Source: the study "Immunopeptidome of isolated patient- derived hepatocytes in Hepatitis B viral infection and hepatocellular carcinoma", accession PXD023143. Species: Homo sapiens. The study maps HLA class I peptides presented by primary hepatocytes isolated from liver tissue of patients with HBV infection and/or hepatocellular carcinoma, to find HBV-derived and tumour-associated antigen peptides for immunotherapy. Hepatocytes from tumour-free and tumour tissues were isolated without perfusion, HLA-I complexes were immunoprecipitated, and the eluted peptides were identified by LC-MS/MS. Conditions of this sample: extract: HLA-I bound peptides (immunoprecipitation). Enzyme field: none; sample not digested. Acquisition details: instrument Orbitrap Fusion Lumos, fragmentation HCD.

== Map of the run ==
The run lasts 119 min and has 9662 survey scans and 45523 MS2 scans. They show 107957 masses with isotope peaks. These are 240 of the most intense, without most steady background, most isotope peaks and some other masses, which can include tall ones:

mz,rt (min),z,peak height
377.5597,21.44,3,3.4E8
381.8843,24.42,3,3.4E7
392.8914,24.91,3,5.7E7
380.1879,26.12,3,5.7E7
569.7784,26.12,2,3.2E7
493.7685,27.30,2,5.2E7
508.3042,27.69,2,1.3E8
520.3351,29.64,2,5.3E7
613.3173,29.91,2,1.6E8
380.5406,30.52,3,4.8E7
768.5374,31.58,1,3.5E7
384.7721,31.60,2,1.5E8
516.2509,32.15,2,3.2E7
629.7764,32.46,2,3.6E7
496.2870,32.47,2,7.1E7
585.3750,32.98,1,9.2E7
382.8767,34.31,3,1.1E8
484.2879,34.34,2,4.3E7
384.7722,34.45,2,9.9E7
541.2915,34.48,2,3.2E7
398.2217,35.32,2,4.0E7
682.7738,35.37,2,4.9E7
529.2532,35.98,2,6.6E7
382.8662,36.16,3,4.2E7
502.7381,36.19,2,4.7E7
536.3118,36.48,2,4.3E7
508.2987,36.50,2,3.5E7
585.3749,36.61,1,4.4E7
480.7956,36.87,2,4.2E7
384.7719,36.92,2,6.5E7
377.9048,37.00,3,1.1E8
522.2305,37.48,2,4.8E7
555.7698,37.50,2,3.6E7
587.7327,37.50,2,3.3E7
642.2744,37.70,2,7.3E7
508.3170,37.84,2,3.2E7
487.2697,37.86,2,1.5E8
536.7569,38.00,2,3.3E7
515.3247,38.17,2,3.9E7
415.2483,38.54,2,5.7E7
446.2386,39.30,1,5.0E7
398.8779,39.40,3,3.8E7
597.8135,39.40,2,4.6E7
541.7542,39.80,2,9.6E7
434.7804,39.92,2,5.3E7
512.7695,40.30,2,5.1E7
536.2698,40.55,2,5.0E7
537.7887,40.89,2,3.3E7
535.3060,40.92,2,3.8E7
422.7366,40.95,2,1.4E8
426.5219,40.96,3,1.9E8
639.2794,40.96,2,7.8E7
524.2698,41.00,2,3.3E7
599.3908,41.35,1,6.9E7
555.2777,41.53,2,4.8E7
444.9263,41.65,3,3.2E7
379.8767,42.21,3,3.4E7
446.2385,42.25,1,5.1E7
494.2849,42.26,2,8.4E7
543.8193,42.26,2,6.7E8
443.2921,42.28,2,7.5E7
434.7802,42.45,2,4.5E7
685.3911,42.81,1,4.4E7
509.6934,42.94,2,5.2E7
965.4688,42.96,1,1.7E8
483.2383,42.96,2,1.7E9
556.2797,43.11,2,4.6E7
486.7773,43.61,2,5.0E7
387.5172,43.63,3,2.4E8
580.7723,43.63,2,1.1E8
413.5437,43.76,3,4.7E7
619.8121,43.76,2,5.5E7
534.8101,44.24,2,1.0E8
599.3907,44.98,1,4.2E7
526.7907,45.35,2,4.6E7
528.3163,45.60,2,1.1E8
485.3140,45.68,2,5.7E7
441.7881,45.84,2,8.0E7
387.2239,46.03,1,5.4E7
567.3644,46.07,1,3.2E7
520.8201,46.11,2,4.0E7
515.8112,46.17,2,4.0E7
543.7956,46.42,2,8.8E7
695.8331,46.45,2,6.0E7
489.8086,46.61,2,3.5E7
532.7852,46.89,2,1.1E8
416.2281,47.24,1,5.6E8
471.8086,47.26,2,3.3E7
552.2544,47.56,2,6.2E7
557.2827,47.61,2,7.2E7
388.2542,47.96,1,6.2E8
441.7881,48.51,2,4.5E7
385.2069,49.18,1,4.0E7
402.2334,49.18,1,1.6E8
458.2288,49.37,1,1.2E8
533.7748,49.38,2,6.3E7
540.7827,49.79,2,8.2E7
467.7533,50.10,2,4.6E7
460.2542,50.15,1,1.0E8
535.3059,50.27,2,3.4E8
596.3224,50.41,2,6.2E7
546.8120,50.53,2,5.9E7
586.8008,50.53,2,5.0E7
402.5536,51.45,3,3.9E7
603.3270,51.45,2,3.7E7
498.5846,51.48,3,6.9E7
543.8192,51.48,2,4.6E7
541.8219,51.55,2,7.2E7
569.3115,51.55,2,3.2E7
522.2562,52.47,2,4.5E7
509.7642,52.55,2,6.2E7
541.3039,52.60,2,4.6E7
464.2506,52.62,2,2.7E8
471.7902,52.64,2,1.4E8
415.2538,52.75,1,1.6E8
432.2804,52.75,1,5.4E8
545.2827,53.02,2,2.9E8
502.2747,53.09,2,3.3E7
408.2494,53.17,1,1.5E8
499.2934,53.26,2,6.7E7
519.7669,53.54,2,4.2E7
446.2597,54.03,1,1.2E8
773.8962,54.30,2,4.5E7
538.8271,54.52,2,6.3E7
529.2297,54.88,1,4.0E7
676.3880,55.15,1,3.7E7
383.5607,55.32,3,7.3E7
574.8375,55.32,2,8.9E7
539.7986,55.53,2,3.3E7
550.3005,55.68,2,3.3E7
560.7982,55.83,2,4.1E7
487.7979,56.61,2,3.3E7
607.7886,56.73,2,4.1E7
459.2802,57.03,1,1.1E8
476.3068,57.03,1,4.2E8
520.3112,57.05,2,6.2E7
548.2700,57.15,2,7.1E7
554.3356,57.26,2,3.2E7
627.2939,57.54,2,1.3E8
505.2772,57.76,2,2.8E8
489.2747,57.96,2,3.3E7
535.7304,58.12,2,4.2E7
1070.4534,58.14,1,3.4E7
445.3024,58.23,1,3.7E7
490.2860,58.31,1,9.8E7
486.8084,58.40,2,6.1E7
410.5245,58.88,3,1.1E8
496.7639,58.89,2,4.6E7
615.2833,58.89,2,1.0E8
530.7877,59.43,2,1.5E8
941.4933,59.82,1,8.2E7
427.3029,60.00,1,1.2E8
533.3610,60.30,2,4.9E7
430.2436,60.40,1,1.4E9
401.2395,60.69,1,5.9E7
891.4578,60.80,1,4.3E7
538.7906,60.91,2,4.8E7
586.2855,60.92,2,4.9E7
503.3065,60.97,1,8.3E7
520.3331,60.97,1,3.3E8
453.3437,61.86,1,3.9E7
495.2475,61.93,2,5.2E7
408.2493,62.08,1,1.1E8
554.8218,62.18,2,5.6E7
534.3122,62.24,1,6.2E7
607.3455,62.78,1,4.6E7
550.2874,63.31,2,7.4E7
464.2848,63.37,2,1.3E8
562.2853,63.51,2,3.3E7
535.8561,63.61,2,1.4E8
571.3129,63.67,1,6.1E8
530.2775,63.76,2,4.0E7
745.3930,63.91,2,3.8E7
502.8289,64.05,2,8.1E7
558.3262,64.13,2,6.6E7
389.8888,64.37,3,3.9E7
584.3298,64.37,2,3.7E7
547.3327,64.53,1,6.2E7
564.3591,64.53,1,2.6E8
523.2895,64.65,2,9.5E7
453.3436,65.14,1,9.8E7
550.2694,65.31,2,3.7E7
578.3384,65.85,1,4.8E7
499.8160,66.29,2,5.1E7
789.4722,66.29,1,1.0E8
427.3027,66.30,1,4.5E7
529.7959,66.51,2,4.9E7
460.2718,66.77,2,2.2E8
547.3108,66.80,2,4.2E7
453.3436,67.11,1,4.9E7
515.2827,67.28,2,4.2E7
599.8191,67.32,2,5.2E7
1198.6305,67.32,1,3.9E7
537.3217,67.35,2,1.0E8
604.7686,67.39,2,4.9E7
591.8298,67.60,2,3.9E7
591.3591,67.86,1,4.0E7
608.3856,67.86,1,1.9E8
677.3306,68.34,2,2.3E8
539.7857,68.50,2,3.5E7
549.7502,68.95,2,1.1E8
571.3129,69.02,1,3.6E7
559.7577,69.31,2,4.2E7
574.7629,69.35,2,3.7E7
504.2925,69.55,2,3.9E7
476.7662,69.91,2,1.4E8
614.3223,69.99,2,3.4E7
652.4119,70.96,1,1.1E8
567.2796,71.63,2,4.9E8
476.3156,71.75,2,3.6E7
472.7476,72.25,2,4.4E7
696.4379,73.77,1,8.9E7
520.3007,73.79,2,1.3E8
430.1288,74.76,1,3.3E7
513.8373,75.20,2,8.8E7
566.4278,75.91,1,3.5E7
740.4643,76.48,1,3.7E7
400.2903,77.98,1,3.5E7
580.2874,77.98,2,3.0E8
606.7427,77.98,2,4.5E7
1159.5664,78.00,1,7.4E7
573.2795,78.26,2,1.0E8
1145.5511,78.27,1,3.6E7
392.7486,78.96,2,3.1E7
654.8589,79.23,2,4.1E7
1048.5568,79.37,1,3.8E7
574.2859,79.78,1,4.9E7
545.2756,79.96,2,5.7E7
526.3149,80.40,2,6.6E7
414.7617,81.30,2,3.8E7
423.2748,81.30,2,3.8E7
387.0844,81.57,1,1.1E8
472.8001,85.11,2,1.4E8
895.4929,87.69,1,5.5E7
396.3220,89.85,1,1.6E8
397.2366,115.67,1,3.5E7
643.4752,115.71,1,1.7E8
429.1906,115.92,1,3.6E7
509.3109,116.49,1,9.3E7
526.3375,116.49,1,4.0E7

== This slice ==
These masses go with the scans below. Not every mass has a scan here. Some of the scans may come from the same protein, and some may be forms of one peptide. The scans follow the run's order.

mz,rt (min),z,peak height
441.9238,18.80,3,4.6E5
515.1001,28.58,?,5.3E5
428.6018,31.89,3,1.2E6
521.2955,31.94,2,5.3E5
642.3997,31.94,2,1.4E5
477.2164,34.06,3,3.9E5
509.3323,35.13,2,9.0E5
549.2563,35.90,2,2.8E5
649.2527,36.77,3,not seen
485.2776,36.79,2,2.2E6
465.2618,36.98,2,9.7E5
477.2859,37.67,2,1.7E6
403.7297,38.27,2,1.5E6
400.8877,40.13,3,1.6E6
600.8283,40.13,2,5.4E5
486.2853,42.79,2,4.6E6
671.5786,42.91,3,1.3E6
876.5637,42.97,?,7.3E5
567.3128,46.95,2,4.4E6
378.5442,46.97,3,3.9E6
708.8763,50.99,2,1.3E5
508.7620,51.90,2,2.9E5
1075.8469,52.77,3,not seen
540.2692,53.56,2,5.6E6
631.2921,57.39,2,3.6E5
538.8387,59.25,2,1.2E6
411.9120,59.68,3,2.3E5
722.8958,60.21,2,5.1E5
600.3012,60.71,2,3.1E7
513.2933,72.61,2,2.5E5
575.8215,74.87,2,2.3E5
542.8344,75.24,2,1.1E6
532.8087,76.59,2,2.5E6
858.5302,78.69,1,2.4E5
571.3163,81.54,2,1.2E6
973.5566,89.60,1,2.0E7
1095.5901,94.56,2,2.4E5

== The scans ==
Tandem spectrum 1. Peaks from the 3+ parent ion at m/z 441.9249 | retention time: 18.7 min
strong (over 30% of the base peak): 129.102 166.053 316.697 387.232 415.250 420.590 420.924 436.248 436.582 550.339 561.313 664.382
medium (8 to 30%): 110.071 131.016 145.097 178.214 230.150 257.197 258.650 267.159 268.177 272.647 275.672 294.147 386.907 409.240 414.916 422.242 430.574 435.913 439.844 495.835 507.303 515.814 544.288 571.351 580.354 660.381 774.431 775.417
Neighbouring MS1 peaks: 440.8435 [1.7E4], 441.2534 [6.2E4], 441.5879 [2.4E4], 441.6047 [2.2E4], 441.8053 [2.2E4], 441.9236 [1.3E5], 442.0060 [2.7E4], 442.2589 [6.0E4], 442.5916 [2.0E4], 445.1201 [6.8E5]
Peaks accounted for:
- 166.05: y1+ +M(ox)
- 294.15: y2+ +K
- 422.24: y3+ +K
- 550.34: y4+ +K
- 275.67: y4++
- 664.38: y5+ +N
- 561.31: b4+
- 660.38: b5+ +V
- 774.43: b6+ +N
- 515.81: b8++ +KK
- 230.15: y2-CH4SO+
- 267.16: y4-NH3++
- 268.18: b2-NH3+
- 415.25: b3-NH3+
- 544.29: b4-NH3+
- 272.65: b4-NH3++
- 420.59: parent-CH4SO+++
- 436.25: parent-NH3+++
- 257.20: int. KK
- 420.92: parent-CH4SO+++ 13C
- 436.58: parent-NH3+++ 13C
Best candidate: KRFEVNKKKM(ox)
Certainty: confident, 99%
Protein: Zinc finger matrin-type protein 2 (ZMAT2, Q96NC0)

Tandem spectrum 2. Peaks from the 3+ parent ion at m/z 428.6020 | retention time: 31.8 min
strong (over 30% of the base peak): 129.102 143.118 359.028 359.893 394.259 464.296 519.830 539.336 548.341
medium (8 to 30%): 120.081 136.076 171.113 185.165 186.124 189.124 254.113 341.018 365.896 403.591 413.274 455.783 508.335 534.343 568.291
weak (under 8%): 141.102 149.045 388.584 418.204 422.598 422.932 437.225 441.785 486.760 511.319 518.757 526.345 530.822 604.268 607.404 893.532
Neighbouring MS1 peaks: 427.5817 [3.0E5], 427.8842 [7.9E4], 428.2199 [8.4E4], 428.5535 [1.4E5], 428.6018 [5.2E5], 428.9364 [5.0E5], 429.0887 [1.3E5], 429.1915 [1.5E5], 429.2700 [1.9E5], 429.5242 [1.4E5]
Peaks accounted for:
- 189.12: y2+ +IG
- 455.78: b9++
- 519.83: b10++ +K
- 548.34: b11++ +G
- 171.11: y2-H2O+
- 508.34: b4-NH3+
- 607.40: b5-NH3+
- 893.53: b9-NH3+
- 511.32: b10-NH3++
- 539.34: b11-H2O++
- 422.60: parent-H2O+++
- 422.93: parent-NH3+++
- 413.27: int. VLVT
Best candidate: RRVLVTGAGKGIG
Certainty: probable, 90%
Protein: L-xylulose reductase (DCXR, Q7Z4W1)

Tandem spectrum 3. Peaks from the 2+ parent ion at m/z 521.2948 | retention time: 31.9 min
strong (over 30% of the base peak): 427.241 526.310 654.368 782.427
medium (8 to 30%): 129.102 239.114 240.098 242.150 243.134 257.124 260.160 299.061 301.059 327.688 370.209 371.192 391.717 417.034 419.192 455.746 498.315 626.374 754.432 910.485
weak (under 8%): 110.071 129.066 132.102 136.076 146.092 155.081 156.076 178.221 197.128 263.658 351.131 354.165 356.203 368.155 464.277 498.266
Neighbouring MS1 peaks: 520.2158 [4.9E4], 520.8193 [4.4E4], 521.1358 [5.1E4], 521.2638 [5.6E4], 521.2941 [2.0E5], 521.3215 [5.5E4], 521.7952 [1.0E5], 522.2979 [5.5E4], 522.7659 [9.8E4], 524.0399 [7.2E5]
Peaks accounted for:
- 132.10: y1+ +I
- 260.16: y2+ +Q
- 356.20: b3+ +RQA
- 427.24: b4+ +A
- 526.31: b5+ +V
- 263.66: b5++
- 654.37: b6+ +Q
- 327.69: b6++
- 782.43: b7+ +Q
- 391.72: b7++
- 910.49: b8+ +Q
- 455.75: b8++
- 242.15: y2-H2O+
- 243.13: y2-NH3+
- 370.21: y3-H2O+
- 371.19: y3-NH3+
- 498.27: y4-H2O+
- 498.32: a5+
- 626.37: a6+
- 754.43: a7+
- 257.12: int. QQ
Best candidate: RQAAVQQQI
Certainty: probable, 95%
Protein: Rho guanine nucleotide exchange factor 18 (ARHGEF18, Q6ZSZ5)

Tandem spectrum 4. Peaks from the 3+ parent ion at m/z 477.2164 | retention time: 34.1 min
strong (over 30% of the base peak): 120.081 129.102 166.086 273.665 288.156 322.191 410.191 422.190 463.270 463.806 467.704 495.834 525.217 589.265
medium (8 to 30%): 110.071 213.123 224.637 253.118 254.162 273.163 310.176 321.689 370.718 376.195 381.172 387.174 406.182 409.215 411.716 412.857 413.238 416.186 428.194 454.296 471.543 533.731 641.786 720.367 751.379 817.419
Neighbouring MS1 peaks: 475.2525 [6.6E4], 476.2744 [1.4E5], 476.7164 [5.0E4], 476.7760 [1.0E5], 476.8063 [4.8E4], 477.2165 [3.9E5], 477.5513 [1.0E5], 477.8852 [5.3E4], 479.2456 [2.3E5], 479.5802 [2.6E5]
Peaks accounted for:
- 166.09: y1+ +F
- 253.12: y2+ +S
- 288.16: b4++
- 410.19: b6++ +ED
- 467.70: b7++ +D
- 525.22: b8++ +D
- 589.27: b9++ +K
- 471.54: parent-NH3+++
- 120.08: Imm-F
Best candidate: RRFDEDDDKSF
Certainty: confident, 99%
Protein: Liprin-alpha-1 (PPFIA1, Q13136)

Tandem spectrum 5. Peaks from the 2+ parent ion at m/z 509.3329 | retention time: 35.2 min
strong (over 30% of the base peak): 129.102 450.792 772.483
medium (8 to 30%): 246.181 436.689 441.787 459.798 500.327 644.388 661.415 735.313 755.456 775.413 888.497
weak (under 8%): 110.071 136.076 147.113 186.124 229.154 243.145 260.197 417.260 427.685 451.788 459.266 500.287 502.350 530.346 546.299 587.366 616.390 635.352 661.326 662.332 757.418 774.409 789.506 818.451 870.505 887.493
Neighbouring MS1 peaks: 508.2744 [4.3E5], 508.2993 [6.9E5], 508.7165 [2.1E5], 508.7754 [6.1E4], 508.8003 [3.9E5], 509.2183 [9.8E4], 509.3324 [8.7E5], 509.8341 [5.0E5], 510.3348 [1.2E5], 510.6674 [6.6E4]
Peaks accounted for:
- 246.18: y2+ +KV
- 417.26: b3+ +RLF
- 530.35: b4+ +I
- 587.37: b5+ +G
- 644.39: b6+ +G
- 772.48: b7+ +K
- 450.79: b8++ +K
- 229.15: y2-NH3+
- 755.46: b7-NH3+
- 441.79: b8-H2O++
- 502.35: a4+
- 616.39: a6+
- 500.33: parent-H2O++
- 186.12: int. GK
- 243.15: int. GGK
Best candidate: RLFIGGKKV
Certainty: confident, 99%
Protein: Ceramide glucosyltransferase (UGCG, Q16739)

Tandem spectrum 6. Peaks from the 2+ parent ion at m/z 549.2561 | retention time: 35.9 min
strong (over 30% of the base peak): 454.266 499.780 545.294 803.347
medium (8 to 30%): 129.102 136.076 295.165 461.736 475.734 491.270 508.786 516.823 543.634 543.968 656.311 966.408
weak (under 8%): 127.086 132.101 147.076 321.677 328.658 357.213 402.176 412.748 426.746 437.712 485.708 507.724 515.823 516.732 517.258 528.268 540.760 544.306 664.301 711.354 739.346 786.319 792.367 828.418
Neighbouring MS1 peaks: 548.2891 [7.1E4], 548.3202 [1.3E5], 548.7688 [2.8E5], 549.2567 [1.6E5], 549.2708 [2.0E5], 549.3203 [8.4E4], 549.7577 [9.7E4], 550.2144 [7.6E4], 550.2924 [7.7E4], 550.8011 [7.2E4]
Peaks accounted for:
- 132.10: y1+ +I
- 295.17: y2+ +Y
- 656.31: b6+
- 328.66: b6++
- 803.35: b7+ +M(ox)
- 402.18: b7++
- 966.41: b8+ +Y
- 739.35: b7-CH4SO+
- 786.32: b7-NH3+
- 517.26: parent-CH4SO++
- 136.08: Imm-Y
Best candidate: RQAENGM(ox)YI
Certainty: probable, 90%
Protein: Multifunctional protein CAD (CAD, P27708)

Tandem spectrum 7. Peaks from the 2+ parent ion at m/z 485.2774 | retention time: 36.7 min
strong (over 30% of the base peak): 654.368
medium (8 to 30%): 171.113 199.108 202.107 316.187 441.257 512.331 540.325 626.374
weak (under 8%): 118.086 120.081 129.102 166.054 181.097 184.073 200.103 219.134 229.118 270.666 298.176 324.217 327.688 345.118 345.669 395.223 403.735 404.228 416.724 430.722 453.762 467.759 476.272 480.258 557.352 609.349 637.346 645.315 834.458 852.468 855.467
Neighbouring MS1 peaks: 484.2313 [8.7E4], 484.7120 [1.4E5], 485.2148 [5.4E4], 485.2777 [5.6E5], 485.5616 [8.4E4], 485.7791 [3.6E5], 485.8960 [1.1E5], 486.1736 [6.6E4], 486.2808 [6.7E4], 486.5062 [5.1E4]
Peaks accounted for:
- 118.09: y1+ +V
- 219.13: y2+ +T
- 316.19: y3+ +P
- 441.26: b4+
- 540.33: b5+ +V
- 270.67: b5++
- 654.37: b6+ +N
- 327.69: b6++
- 852.47: b8+ +PT
- 298.18: y3-H2O+
- 637.35: b6-NH3+
- 834.46: b8-H2O+
- 512.33: a5+
- 626.37: a6+
- 476.27: parent-H2O++
- 171.11: int. AV
- 181.10: int. PT-H2O
- 199.11: int. PT
Best candidate: RVNAVNPTV
Certainty: confident, 99%
Protein: L-xylulose reductase (DCXR, Q7Z4W1)

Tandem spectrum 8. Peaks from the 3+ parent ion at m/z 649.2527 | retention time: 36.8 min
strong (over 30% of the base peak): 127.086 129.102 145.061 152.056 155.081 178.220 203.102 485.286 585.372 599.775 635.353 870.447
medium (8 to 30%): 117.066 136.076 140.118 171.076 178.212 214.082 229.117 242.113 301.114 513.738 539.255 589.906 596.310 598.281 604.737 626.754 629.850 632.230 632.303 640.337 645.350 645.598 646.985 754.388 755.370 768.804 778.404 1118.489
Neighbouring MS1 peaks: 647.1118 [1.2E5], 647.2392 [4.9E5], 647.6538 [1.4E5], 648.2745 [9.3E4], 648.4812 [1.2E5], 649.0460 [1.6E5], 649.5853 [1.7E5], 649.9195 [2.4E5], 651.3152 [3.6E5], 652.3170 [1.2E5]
Peaks accounted for: nothing assigned
Best candidate: unassigned

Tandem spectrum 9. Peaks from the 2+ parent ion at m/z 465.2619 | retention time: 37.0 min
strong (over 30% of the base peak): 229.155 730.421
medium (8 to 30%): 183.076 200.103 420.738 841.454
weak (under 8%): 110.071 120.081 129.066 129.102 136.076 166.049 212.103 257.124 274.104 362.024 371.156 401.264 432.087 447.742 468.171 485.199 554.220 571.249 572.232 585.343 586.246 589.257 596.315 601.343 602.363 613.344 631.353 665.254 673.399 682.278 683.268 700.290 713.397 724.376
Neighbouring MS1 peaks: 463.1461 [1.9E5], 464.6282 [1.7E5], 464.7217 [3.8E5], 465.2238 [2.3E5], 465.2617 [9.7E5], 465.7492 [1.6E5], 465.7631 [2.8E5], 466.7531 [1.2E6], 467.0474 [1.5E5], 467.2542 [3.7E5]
Peaks accounted for:
- 602.36: y5+
- 673.40: y6+ +A
- 730.42: y7+ +G
- 200.10: b2+ +AQ
- 257.12: b3+ +G
- 713.40: y7-NH3+
- 841.45: y8-NH3+
- 420.74: y8-H2O++
- 183.08: b2-NH3+
- 129.07: int. GA
Best candidate: AQGASRLQV
Certainty: probable, 90%
Protein: Macrophage receptor MARCO (MARCO, Q9UEW3)

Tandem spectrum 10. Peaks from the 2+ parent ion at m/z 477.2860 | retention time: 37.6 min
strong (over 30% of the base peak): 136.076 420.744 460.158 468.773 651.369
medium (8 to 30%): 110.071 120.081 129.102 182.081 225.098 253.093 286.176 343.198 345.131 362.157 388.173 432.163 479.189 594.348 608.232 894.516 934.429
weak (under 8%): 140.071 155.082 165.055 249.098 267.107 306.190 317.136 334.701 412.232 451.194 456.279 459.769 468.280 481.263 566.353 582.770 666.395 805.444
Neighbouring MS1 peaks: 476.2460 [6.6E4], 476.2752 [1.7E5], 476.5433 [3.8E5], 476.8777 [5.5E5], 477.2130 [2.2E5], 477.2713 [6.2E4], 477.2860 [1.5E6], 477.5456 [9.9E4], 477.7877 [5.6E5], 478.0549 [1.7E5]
Peaks accounted for:
- 286.18: y3+ +PGL
- 343.20: y4+ +G
- 456.28: y5+ +L
- 306.19: b5++
- 334.70: b6++ +G
- 481.26: b4-NH3+
- 594.35: b5-NH3+
- 651.37: b6-NH3+
- 805.44: b8-NH3+
- 468.28: parent-H2O++
- 468.77: parent-NH3++
Best candidate: RRNALGPGL
Certainty: probable, 90%
Protein: Leucine-rich repeat-containing protein 47 (LRRC47, Q8N1G4)

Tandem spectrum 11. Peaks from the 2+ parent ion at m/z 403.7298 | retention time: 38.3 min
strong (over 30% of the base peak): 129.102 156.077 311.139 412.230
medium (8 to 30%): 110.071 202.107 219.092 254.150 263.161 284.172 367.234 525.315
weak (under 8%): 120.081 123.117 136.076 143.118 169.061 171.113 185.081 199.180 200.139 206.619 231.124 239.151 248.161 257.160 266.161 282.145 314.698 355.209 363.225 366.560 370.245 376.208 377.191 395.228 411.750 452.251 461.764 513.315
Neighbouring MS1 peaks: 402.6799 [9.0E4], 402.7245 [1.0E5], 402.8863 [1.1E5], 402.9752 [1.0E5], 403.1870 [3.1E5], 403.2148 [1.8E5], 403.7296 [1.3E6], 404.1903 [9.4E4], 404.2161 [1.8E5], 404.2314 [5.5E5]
Peaks accounted for:
- 156.08: y1+ +H
- 284.17: y2+ +K
- 355.21: y3+ +A
- 412.23: y4+ +G
- 206.62: y4++
- 525.32: y5+ +I
- 263.16: y5++
- 169.06: b2+ +(pyro)-QG
- 282.15: b3+ +I
- 395.23: b4+ +I
- 452.25: b5+ +G
- 266.16: y2-H2O+
- 254.15: a3+
- 367.23: a4+
- 143.12: int. GI-CO
- 171.11: int. GI
- 200.14: int. AK
- 257.16: int. GAK
- 370.25: int. IGAK
- 110.07: Imm-H
Best candidate: (pyro)-QGIIGAKH
Certainty: confident, 98%
Protein: Stomatin (STOM, P27105)

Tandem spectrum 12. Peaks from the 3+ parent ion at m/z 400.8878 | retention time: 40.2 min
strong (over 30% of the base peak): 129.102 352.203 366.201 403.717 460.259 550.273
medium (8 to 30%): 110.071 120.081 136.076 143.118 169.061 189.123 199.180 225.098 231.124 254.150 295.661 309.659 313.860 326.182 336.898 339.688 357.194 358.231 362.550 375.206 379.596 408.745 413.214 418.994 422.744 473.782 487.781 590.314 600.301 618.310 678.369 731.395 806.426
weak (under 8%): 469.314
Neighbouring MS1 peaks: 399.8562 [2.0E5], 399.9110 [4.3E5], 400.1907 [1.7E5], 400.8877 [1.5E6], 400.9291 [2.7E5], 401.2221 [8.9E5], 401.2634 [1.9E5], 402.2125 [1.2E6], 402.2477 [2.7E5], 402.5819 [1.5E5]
Compared with scan 11, the neutral mass is about 394.20 Da heavier. Recurring here: scan 11's b2+. Moved by the same mass, divided by the ion's charge: scan 11's y1+ to 550.27 (y5+ here), y2+ to 678.37 (y6+ here), y4+ to 806.43 (y8+ here), y4++ to 403.72 (y8++ here), y5++ to 460.26 (y9++ here).
Peaks accounted for:
- 189.12: y2+ +LG
- 326.18: y3+ +H
- 413.21: y4+ +S
- 550.27: y5+ +H
- 678.37: y6+ +K
- 339.69: y6++
- 375.21: y7++ +A
- 806.43: y8+ +G
- 403.72: y8++
- 460.26: y9++ +I
- 169.06: b2+ +(pyro)-QG
- 731.40: y7-H2O+
- 366.20: y7-H2O++
- 254.15: a3+
- 225.10: int. HS
- 110.07: Imm-H
Best candidate: (pyro)-QGIIGAKHSHLG
Certainty: confident, 99%
Protein: Stomatin (STOM, P27105)

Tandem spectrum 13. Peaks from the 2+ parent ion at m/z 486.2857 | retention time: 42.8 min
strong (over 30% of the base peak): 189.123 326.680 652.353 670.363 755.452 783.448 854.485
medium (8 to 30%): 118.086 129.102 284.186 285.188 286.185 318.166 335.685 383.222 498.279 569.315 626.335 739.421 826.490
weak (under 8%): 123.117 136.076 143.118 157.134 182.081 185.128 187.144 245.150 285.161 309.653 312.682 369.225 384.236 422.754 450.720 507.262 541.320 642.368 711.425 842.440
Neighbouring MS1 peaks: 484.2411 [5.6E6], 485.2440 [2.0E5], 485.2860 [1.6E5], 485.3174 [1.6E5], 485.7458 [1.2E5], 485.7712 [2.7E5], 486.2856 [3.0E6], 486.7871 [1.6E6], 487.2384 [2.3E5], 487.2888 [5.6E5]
Peaks accounted for:
- 118.09: y1+ +V
- 189.12: y2+ +A
- 384.24: b3+ +RVQ
- 498.28: b4+ +N
- 569.32: b5+ +A
- 285.16: b5++
- 670.36: b6+ +T
- 335.69: b6++
- 783.45: b7+ +L
- 854.49: b8+ +A
- 652.35: b6-H2O+
- 326.68: b6-H2O++
- 383.22: b7-H2O++
- 541.32: a5+
- 642.37: a6+
- 755.45: a7+
- 826.49: a8+
- 157.13: int. LA-CO
- 185.13: int. LA
Best candidate: RVQNATLAV
Certainty: confident, 99%
Protein: Stomatin (STOM, P27105)

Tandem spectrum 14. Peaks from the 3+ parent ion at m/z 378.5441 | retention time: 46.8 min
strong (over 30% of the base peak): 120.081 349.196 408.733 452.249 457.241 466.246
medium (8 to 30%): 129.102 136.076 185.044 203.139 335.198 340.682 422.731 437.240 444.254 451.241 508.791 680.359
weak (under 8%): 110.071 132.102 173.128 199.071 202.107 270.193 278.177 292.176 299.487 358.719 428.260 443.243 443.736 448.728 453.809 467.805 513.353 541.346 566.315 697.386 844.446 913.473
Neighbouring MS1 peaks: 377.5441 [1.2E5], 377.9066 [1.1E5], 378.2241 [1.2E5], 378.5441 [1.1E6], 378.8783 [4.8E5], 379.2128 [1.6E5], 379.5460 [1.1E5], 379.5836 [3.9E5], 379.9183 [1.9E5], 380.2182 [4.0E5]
Peaks accounted for:
- 203.14: y2+ +LA
- 437.24: y4+ +FS
- 292.18: b5++
- 697.39: b6+ +N
- 349.20: b6++
- 844.45: b7+ +F
- 422.73: b7++
- 466.25: b8++ +S
- 566.32: b5-NH3+
- 680.36: b6-NH3+
- 340.68: b6-NH3++
- 913.47: b8-H2O+
- 457.24: b8-H2O++
- 120.08: Imm-F
Best candidate: RRNGVNFSLA
Certainty: probable, 90%
Protein: Macrophage receptor MARCO (MARCO, Q9UEW3)

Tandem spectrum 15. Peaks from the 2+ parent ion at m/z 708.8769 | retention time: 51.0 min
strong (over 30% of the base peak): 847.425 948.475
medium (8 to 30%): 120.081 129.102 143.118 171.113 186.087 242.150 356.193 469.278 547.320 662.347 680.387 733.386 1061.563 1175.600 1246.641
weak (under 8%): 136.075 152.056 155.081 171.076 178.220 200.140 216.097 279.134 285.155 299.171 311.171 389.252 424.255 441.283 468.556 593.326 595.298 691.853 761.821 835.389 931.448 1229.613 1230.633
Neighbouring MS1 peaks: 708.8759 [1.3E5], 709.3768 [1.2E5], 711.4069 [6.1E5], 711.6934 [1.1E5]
Peaks accounted for:
- 389.25: y3+ +TRL
- 547.32: y5+ +SA
- 662.35: y6+ +D
- 733.39: y7+ +A
- 847.43: y8+ +N
- 948.48: y9+ +T
- 1061.56: y10+ +I
- 1175.60: y11+ +N
- 1246.64: y12+ +A
- 171.11: b2+ +AV
- 242.15: b3+ +A
- 356.19: b4+ +N
- 469.28: b5+ +I
- 931.45: y9-NH3+
- 1229.61: y12-NH3+
- 143.12: a2+
- 441.28: a5+
- 186.09: int. AN
- 216.10: int. TN
- 285.16: int. VAN
- 299.17: int. ANI
Best candidate: AVANITNADSATRL
Certainty: confident, 99%
Protein: Stomatin (STOM, P27105)

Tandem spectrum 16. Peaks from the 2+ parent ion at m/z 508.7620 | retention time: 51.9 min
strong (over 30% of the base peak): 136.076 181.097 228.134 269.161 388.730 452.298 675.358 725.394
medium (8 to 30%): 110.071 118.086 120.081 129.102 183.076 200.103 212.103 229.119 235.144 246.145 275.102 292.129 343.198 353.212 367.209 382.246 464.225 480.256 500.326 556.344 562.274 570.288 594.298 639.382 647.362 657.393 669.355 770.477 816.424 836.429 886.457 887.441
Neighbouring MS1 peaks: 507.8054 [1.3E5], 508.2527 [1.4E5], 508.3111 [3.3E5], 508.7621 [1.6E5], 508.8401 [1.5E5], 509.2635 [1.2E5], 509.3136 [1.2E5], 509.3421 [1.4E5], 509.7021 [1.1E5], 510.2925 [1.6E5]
Peaks accounted for:
- 269.16: y2+ +HL
- 382.25: y3+ +L
- 725.39: y7+
- 292.13: b2+ +YQ
- 836.43: y8-NH3+
- 275.10: b2-NH3+
- 110.07: Imm-H
- 136.08: Imm-Y
Best candidate: YQGNTALHL
Certainty: probable, 90%
Protein: Ankyrin repeat domain-containing protein 46 (ANKRD46, Q86W74)

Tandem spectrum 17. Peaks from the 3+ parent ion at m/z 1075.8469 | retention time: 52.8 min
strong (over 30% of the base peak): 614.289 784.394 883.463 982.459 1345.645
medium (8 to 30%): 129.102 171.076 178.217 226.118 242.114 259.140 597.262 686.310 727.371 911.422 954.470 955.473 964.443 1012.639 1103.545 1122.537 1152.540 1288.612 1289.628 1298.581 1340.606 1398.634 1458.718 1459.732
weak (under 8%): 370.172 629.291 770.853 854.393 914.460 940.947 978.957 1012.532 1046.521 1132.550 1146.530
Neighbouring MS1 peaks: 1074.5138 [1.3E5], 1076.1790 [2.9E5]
Peaks accounted for: nothing assigned
Best candidate: no confident match

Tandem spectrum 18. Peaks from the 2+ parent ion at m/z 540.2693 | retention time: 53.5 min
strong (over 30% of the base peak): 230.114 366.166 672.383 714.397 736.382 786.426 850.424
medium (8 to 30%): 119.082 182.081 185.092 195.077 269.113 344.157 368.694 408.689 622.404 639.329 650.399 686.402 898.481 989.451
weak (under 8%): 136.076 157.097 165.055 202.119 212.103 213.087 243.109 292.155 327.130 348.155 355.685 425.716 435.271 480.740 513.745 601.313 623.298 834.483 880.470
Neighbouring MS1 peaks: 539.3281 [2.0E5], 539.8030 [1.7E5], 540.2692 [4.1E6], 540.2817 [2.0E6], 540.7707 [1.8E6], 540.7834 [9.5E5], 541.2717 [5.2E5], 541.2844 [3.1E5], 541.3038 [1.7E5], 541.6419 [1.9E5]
Peaks accounted for:
- 435.27: y3+ +FRI
- 639.33: y5+ +GM(ox)
- 736.38: y6+ +P
- 368.69: y6++
- 850.42: y7+ +N
- 425.72: y7++
- 230.11: b2+ +TQ
- 344.16: b3+ +N
- 672.38: y6-CH4SO+
- 786.43: y7-CH4SO+
- 212.10: b2-H2O+
- 213.09: b2-NH3+
- 327.13: b3-NH3+
- 202.12: a2+
- 243.11: int. QN
Best candidate: TQNPGM(ox)FRI
Certainty: confident, 99%
Protein: Macrophage receptor MARCO (MARCO, Q9UEW3)

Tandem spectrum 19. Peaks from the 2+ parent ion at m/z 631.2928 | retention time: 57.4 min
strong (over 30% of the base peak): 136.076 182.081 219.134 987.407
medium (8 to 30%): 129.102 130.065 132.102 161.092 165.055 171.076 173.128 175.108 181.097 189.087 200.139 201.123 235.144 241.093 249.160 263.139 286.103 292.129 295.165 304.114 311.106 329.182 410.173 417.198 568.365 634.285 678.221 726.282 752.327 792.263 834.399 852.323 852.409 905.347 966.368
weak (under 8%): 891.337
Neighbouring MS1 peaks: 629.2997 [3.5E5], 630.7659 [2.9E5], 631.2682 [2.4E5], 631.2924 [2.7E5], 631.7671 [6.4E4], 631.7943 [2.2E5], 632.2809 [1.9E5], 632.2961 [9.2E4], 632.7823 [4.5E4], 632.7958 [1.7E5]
Peaks accounted for:
- 132.10: y1+ +L
- 219.13: y2+ +S
- 852.41: y8+
- 263.14: b2+ +VY
- 410.17: b3+ +M(ox)
- 752.33: b7+
- 201.12: y2-H2O+
- 329.18: y3-H2O+
- 834.40: y8-H2O+
- 235.14: a2+
- 634.29: int. PASSYQ
- 136.08: Imm-Y
Best candidate: VYM(ox)PASSYQSL
Certainty: confident, 99%
Protein: Hyccin 2 (HYCC2, Q8IXS8)

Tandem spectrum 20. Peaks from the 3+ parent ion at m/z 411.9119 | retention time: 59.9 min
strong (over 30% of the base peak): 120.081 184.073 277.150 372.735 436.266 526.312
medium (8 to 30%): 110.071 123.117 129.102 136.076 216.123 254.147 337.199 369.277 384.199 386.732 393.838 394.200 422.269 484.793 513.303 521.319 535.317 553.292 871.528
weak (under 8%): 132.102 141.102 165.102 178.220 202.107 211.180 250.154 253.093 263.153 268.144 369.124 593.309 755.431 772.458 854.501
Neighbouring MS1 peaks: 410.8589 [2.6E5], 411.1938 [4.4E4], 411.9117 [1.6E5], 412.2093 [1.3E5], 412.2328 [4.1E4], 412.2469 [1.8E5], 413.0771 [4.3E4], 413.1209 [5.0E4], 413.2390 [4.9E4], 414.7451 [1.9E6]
Peaks accounted for:
- 165.10: y1+ +F-(amid)
- 337.20: b5++
- 772.46: b6+ +V
- 386.73: b6++
- 871.53: b7+ +V
- 436.27: b7++
- 484.79: b8++ +P
- 535.32: b9++ +T
- 755.43: b6-NH3+
- 854.50: b7-NH3+
- 526.31: b9-H2O++
- 120.08: Imm-F
Best candidate: RRFVNVVPTF-(amid)
Certainty: confident, 99%
Protein: Ubiquitin-like FUBI-ribosomal protein eS30 fusion protein (FAU, P62861)

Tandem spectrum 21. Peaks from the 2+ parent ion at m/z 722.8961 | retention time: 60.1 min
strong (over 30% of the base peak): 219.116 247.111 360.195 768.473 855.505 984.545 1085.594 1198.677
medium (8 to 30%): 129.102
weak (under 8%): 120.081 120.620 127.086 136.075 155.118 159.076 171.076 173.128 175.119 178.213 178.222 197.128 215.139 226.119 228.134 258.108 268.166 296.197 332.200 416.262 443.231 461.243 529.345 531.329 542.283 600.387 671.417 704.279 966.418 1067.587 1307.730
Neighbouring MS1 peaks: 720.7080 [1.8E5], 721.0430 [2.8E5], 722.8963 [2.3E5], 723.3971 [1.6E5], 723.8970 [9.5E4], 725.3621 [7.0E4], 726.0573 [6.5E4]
Peaks accounted for:
- 175.12: y1+ +R
- 416.26: y3+ +QL
- 529.35: y4+ +L
- 600.39: y5+ +A
- 671.42: y6+ +A
- 768.47: y7+ +P
- 855.51: y8+ +S
- 984.55: y9+ +E
- 1085.59: y10+ +T
- 1198.68: y11+ +I
- 247.11: b2+ +M(ox)V
- 360.20: b3+ +I
- 461.24: b4+ +T
- 1067.59: y10-H2O+
- 296.20: b3-CH4SO+
- 443.23: b4-H2O+
- 219.12: a2+
- 332.20: a3+
- 197.13: int. IT-H2O
- 215.14: int. IT
Best candidate: M(ox)VITESPAALQLR
Certainty: confident, 99%
Protein: Stomatin (STOM, P27105)

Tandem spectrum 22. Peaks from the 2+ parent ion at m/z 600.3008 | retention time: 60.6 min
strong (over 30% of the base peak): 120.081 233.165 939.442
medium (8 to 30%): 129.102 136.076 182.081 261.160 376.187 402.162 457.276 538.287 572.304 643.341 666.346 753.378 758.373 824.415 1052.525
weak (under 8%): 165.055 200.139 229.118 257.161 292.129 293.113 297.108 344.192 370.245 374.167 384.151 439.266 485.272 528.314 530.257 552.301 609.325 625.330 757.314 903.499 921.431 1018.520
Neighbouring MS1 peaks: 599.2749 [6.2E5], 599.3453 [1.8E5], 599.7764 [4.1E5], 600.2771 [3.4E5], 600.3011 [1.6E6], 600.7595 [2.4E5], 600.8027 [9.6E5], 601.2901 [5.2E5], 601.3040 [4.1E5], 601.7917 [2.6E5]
Peaks accounted for:
- 182.08: y1+ +Y
- 297.11: y2+ +D
- 538.29: y4+ +KL
- 609.33: y5+ +A
- 666.35: y6+ +G
- 753.38: y7+ +S
- 824.42: y8+ +A
- 939.44: y9+ +D
- 1052.53: y10+ +L
- 261.16: b2+ +FL
- 376.19: b3+ +D
- 903.50: b9+
- 1018.52: b10+ +D
- 921.43: y9-H2O+
- 233.17: a2+
- 200.14: int. AK
- 229.12: int. LD
- 257.16: int. GAK
- 344.19: int. SGAK
- 370.25: int. GAKL
- 120.08: Imm-F
- 136.08: Imm-Y
Best candidate: FLDASGAKLDY
Certainty: confident, 99%
Protein: eIF5-mimic protein 2 (BZW1, Q7L1Q6)

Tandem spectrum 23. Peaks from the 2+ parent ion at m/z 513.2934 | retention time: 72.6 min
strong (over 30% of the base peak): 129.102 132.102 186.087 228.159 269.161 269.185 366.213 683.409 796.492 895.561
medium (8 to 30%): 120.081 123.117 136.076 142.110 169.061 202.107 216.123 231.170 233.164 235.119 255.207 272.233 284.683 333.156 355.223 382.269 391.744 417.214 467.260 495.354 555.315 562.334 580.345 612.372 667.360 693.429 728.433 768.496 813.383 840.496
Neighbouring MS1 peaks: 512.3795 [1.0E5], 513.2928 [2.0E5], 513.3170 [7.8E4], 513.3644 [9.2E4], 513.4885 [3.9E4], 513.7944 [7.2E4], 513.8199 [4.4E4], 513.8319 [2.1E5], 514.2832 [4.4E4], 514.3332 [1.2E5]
Peaks accounted for:
- 132.10: y1+ +I
- 269.16: y2+ +H
- 366.21: y3+ +P
- 467.26: y4+ +T
- 580.35: y5+ +L
- 693.43: y6+ +I
- 840.50: y7+ +F
- 186.09: b2+ +GQ
- 333.16: b3+ +F
- 562.33: y5-H2O+
- 169.06: b2-NH3+
- 120.08: Imm-F
Best candidate: GQFILTPHI
Certainty: confident, 99%
Protein: Multifunctional protein CAD (CAD, P27708)

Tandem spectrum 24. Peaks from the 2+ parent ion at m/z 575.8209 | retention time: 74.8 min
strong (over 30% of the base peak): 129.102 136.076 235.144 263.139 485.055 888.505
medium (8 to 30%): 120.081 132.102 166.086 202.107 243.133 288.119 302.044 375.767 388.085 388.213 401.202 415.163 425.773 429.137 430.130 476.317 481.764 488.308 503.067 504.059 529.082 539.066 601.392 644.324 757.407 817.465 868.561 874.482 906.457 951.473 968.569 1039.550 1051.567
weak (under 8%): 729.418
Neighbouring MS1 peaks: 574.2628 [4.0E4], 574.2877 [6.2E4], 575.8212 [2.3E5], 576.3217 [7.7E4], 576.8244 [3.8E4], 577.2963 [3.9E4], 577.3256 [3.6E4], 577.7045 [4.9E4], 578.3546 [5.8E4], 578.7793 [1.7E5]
Peaks accounted for:
- 132.10: y1+ +L
- 488.31: y4+ +KDL
- 601.39: y5+ +I
- 817.47: y7+ +DT
- 888.51: y8+ +A
- 1051.57: y9+ +Y
- 263.14: b2+ +VY
- 906.46: b8+
- 235.14: a2+
- 288.12: int. ADT
- 401.20: int. ADTI
- 136.08: Imm-Y
Best candidate: VYADTIKDLL
Certainty: confident, 99%
Protein: Acyl-coenzyme A thioesterase 11 (ACOT11, Q8WXI4)

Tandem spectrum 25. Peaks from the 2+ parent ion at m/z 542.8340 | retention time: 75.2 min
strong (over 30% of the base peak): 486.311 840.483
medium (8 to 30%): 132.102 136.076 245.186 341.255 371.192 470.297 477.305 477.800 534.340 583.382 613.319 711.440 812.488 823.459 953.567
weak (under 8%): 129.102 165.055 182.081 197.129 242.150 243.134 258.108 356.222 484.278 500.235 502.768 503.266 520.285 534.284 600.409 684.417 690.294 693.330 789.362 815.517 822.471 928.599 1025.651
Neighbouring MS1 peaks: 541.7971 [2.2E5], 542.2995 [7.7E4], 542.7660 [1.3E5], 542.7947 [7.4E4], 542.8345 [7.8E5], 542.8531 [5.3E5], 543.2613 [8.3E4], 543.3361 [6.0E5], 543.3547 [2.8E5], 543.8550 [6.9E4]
Peaks accounted for:
- 132.10: y1+ +I
- 245.19: y2+ +I
- 341.26: b3+ +KVI
- 470.30: b4+ +E
- 583.38: b5+ +L
- 711.44: b6+ +Q
- 356.22: b6++
- 840.48: b7+ +E
- 953.57: b8+ +I
- 484.28: y4-H2O+
- 822.47: b7-H2O+
- 823.46: b7-NH3+
- 812.49: a7+
- 242.15: int. LQ
- 243.13: int. IE
- 258.11: int. QE
- 371.19: int. ELQ
- 500.24: int. ELQE
Best candidate: KVIELQEII
Certainty: confident, 99%
Protein: Liprin-alpha-1 (PPFIA1, Q13136)

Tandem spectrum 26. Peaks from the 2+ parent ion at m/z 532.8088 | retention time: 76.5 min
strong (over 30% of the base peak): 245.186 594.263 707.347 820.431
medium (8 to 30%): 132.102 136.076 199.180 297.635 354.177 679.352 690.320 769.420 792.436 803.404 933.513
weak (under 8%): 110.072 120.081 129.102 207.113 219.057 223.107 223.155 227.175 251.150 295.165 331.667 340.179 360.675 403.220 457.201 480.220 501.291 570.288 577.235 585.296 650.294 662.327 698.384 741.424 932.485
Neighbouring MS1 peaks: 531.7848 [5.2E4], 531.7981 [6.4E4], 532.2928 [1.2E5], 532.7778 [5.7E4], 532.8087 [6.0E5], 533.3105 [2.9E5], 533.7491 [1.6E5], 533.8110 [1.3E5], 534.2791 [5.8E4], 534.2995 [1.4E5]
Peaks accounted for:
- 132.10: y1+ +I
- 245.19: y2+ +L
- 251.15: b2+ +HI
- 480.22: b4+ +DN
- 594.26: b5+ +N
- 297.64: b5++
- 707.35: b6+ +I
- 354.18: b6++
- 820.43: b7+ +L
- 933.51: b8+ +L
- 227.18: y2-H2O+
- 577.24: b5-NH3+
- 690.32: b6-NH3+
- 803.40: b7-NH3+
- 223.16: a2+
- 679.35: a6+
- 792.44: a7+
- 457.20: int. IDNN
- 110.07: Imm-H
Best candidate: HIDNNILLI
Certainty: confident, 99%
Protein: Transmembrane protein 131 (TMEM131, Q92545)

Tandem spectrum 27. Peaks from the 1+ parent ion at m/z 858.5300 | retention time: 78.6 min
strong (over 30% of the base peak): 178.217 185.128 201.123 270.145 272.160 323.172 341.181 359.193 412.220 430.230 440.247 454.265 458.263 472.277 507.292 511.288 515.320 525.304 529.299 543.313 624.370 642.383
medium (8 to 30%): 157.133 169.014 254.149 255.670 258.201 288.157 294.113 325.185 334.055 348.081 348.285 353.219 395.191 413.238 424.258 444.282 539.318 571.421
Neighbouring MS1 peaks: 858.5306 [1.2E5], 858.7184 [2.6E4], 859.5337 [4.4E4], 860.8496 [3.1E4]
Peaks accounted for:
- 185.13: b2+ +AL
- 272.16: b3+ +S
- 359.19: b4+ +S
- 472.28: b5+ +L
- 543.31: b6+ +A
- 642.38: b7+ +V
- 341.18: b4-H2O+
- 454.27: b5-H2O+
- 525.30: b6-H2O+
- 624.37: b7-H2O+
- 157.13: a2+
- 444.28: a5+
- 515.32: a6+
- 270.15: int. LSS-H2O
- 288.16: int. LSS
Best candidate: ALSSLAVVV
Certainty: confident, 99%
Protein: Focadhesin (FOCAD, Q5VW36)

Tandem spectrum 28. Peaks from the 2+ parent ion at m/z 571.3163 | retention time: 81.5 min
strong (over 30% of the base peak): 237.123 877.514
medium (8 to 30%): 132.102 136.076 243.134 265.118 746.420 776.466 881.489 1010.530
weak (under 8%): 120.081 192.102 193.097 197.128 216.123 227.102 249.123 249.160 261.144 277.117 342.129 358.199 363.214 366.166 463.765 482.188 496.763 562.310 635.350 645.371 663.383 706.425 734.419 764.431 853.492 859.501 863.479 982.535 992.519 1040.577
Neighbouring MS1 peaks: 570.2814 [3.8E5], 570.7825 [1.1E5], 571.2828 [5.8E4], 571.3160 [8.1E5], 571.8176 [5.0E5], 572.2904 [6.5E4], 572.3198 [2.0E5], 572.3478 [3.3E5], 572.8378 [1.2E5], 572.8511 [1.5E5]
Peaks accounted for:
- 132.10: y1+ +L
- 261.14: y2+ +E
- 663.38: y5+ +RVF
- 776.47: y6+ +L
- 877.51: y7+ +T
- 1040.58: y8+ +Y
- 265.12: b2+ +TY
- 366.17: b3+ +T
- 635.35: b5+ +LR
- 734.42: b6+ +V
- 881.49: b7+ +F
- 1010.53: b8+ +E
- 243.13: y2-H2O+
- 645.37: y5-H2O+
- 859.50: y7-H2O+
- 863.48: b7-H2O+
- 992.52: b8-H2O+
- 496.76: b8-H2O++
- 237.12: a2+
- 706.43: a6+
- 853.49: a7+
- 982.54: a8+
- 562.31: parent-H2O++
- 249.12: int. FE-CO
- 277.12: int. FE
- 120.08: Imm-F
- 136.08: Imm-Y
Best candidate: TYTLRVFEL
Certainty: confident, 99%
Protein: Receptor-type tyrosine-protein phosphatase C (PTPRC, P08575)

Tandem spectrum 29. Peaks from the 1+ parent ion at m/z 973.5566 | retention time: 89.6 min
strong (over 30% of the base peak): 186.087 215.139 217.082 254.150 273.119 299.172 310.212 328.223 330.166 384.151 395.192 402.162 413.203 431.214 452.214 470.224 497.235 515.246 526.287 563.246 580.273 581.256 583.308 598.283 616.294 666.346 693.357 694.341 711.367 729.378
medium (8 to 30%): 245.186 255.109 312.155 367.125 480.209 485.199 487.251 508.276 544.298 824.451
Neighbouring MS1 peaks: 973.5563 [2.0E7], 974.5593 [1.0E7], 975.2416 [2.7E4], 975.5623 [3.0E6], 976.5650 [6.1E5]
Peaks accounted for:
- 245.19: y2+ +LL
- 186.09: b2+ +GQ
- 273.12: b3+ +S
- 402.16: b4+ +E
- 515.25: b5+ +L
- 616.29: b6+ +T
- 729.38: b7+ +L
- 384.15: b4-H2O+
- 497.24: b5-H2O+
- 598.28: b6-H2O+
- 711.37: b7-H2O+
- 824.45: b8-H2O+
- 487.25: a5+
- 310.21: int. LTL-H2O
- 312.16: int. SEL-H2O
- 328.22: int. LTL
- 330.17: int. SEL
- 431.21: int. SELT
Best candidate: GQSELTLLL
Certainty: confident, 99%
Protein: eIF5-mimic protein 2 (BZW1, Q7L1Q6)

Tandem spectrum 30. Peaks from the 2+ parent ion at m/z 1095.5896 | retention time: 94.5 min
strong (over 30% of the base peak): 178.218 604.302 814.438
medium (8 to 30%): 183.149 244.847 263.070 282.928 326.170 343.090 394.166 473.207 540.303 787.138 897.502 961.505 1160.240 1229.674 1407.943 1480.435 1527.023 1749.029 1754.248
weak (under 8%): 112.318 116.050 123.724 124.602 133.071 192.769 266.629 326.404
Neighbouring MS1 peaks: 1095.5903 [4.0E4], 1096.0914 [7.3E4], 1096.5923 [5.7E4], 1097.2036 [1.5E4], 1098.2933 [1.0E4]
Peaks accounted for:
- 394.17: y3+ +DM(ox)L
- 604.30: y5+ +PI
- 814.44: y7+ +PL
- 961.51: y8+ +F
- 1229.67: b12+
- 540.30: y5-CH4SO+
- 326.17: int. PID
- 473.21: int. PIDM(ox)
Best candidate: TTIAAEKNSTIVFPLPIDM(ox)L
Certainty: possible, 60%
Could also be: another sequence or form (possible, 40%)
Protein: Stomatin (STOM, P27105), if the peptide is right

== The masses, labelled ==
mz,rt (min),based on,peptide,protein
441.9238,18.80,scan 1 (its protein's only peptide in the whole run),KRFEVNKKKM(ox),ZMAT2 (rests on one peptide)
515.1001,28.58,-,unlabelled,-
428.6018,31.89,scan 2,RRVLVTGAGKGIG,DCXR
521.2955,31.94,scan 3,RQAAVQQQI,ARHGEF18
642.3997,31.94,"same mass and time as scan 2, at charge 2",RRVLVTGAGKGIG,DCXR
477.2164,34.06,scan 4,RRFDEDDDKSF,PPFIA1
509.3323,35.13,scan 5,RLFIGGKKV,UGCG
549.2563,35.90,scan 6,RQAENGM(ox)YI,CAD
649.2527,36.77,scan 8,unlabelled,-
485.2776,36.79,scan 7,RVNAVNPTV,DCXR
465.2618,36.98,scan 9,AQGASRLQV,MARCO
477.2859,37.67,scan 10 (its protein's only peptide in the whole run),RRNALGPGL,LRRC47 (rests on one peptide)
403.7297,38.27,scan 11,(pyro)-QGIIGAKH,STOM
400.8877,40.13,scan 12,(pyro)-QGIIGAKHSHLG,STOM
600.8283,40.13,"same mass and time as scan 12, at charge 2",(pyro)-QGIIGAKHSHLG,STOM
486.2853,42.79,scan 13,RVQNATLAV,STOM
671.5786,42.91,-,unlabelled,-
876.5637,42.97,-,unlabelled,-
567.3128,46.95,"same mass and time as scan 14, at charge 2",RRNGVNFSLA,MARCO
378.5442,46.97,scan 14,RRNGVNFSLA,MARCO
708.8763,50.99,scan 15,AVANITNADSATRL,STOM
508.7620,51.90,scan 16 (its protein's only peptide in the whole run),YQGNTALHL,ANKRD46 (rests on one peptide)
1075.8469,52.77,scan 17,unlabelled,-
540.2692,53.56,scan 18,TQNPGM(ox)FRI,MARCO
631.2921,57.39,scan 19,VYM(ox)PASSYQSL,HYCC2
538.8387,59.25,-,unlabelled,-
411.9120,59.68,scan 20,RRFVNVVPTF-(amid),FAU
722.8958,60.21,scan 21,M(ox)VITESPAALQLR,STOM
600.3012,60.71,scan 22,FLDASGAKLDY,BZW1
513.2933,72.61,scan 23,GQFILTPHI,CAD
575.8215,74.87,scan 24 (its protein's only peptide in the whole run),VYADTIKDLL,ACOT11 (rests on one peptide)
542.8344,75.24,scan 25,KVIELQEII,PPFIA1
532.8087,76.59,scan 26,HIDNNILLI,TMEM131
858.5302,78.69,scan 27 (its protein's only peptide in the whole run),ALSSLAVVV,FOCAD (rests on one peptide)
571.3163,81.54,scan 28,TYTLRVFEL,PTPRC
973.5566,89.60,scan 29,GQSELTLLL,BZW1
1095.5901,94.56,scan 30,TTIAAEKNSTIVFPLPIDM(ox)L (uncertain),"STOM, if the peptide is right"

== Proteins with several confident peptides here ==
- Scans 2 and 7: 2 peptides of L-xylulose reductase (DCXR, Q7Z4W1). These scans cover residues 8-20 and 173-181 of its 244 residues.
- Scans 4 and 25: 2 peptides of Liprin-alpha-1 (PPFIA1, Q13136). These scans cover residues 251-259 and 1124-1134 of its 1202 residues.
- Scans 6 and 23: 2 peptides of Multifunctional protein CAD (CAD, P27708). These scans cover residues 2163-2171 and 2205-2213 of its 2225 residues.
- Scans 9, 14 and 18: 3 peptides of Macrophage receptor MARCO (MARCO, Q9UEW3). These scans cover residues 38-47, 107-115 and 138-146 of its 520 residues.
- Scans 11, 12, 13, 15 and 21: 5 peptides of Stomatin (STOM, P27105). These scans cover residues 125-145, 239-251 and 277-288 of its 288 residues. Scan 30 may belong here too.
- Scans 22 and 29: 2 peptides of eIF5-mimic protein 2 (BZW1, Q7L1Q6). These scans cover residues 53-63 and 335-343 of its 419 residues.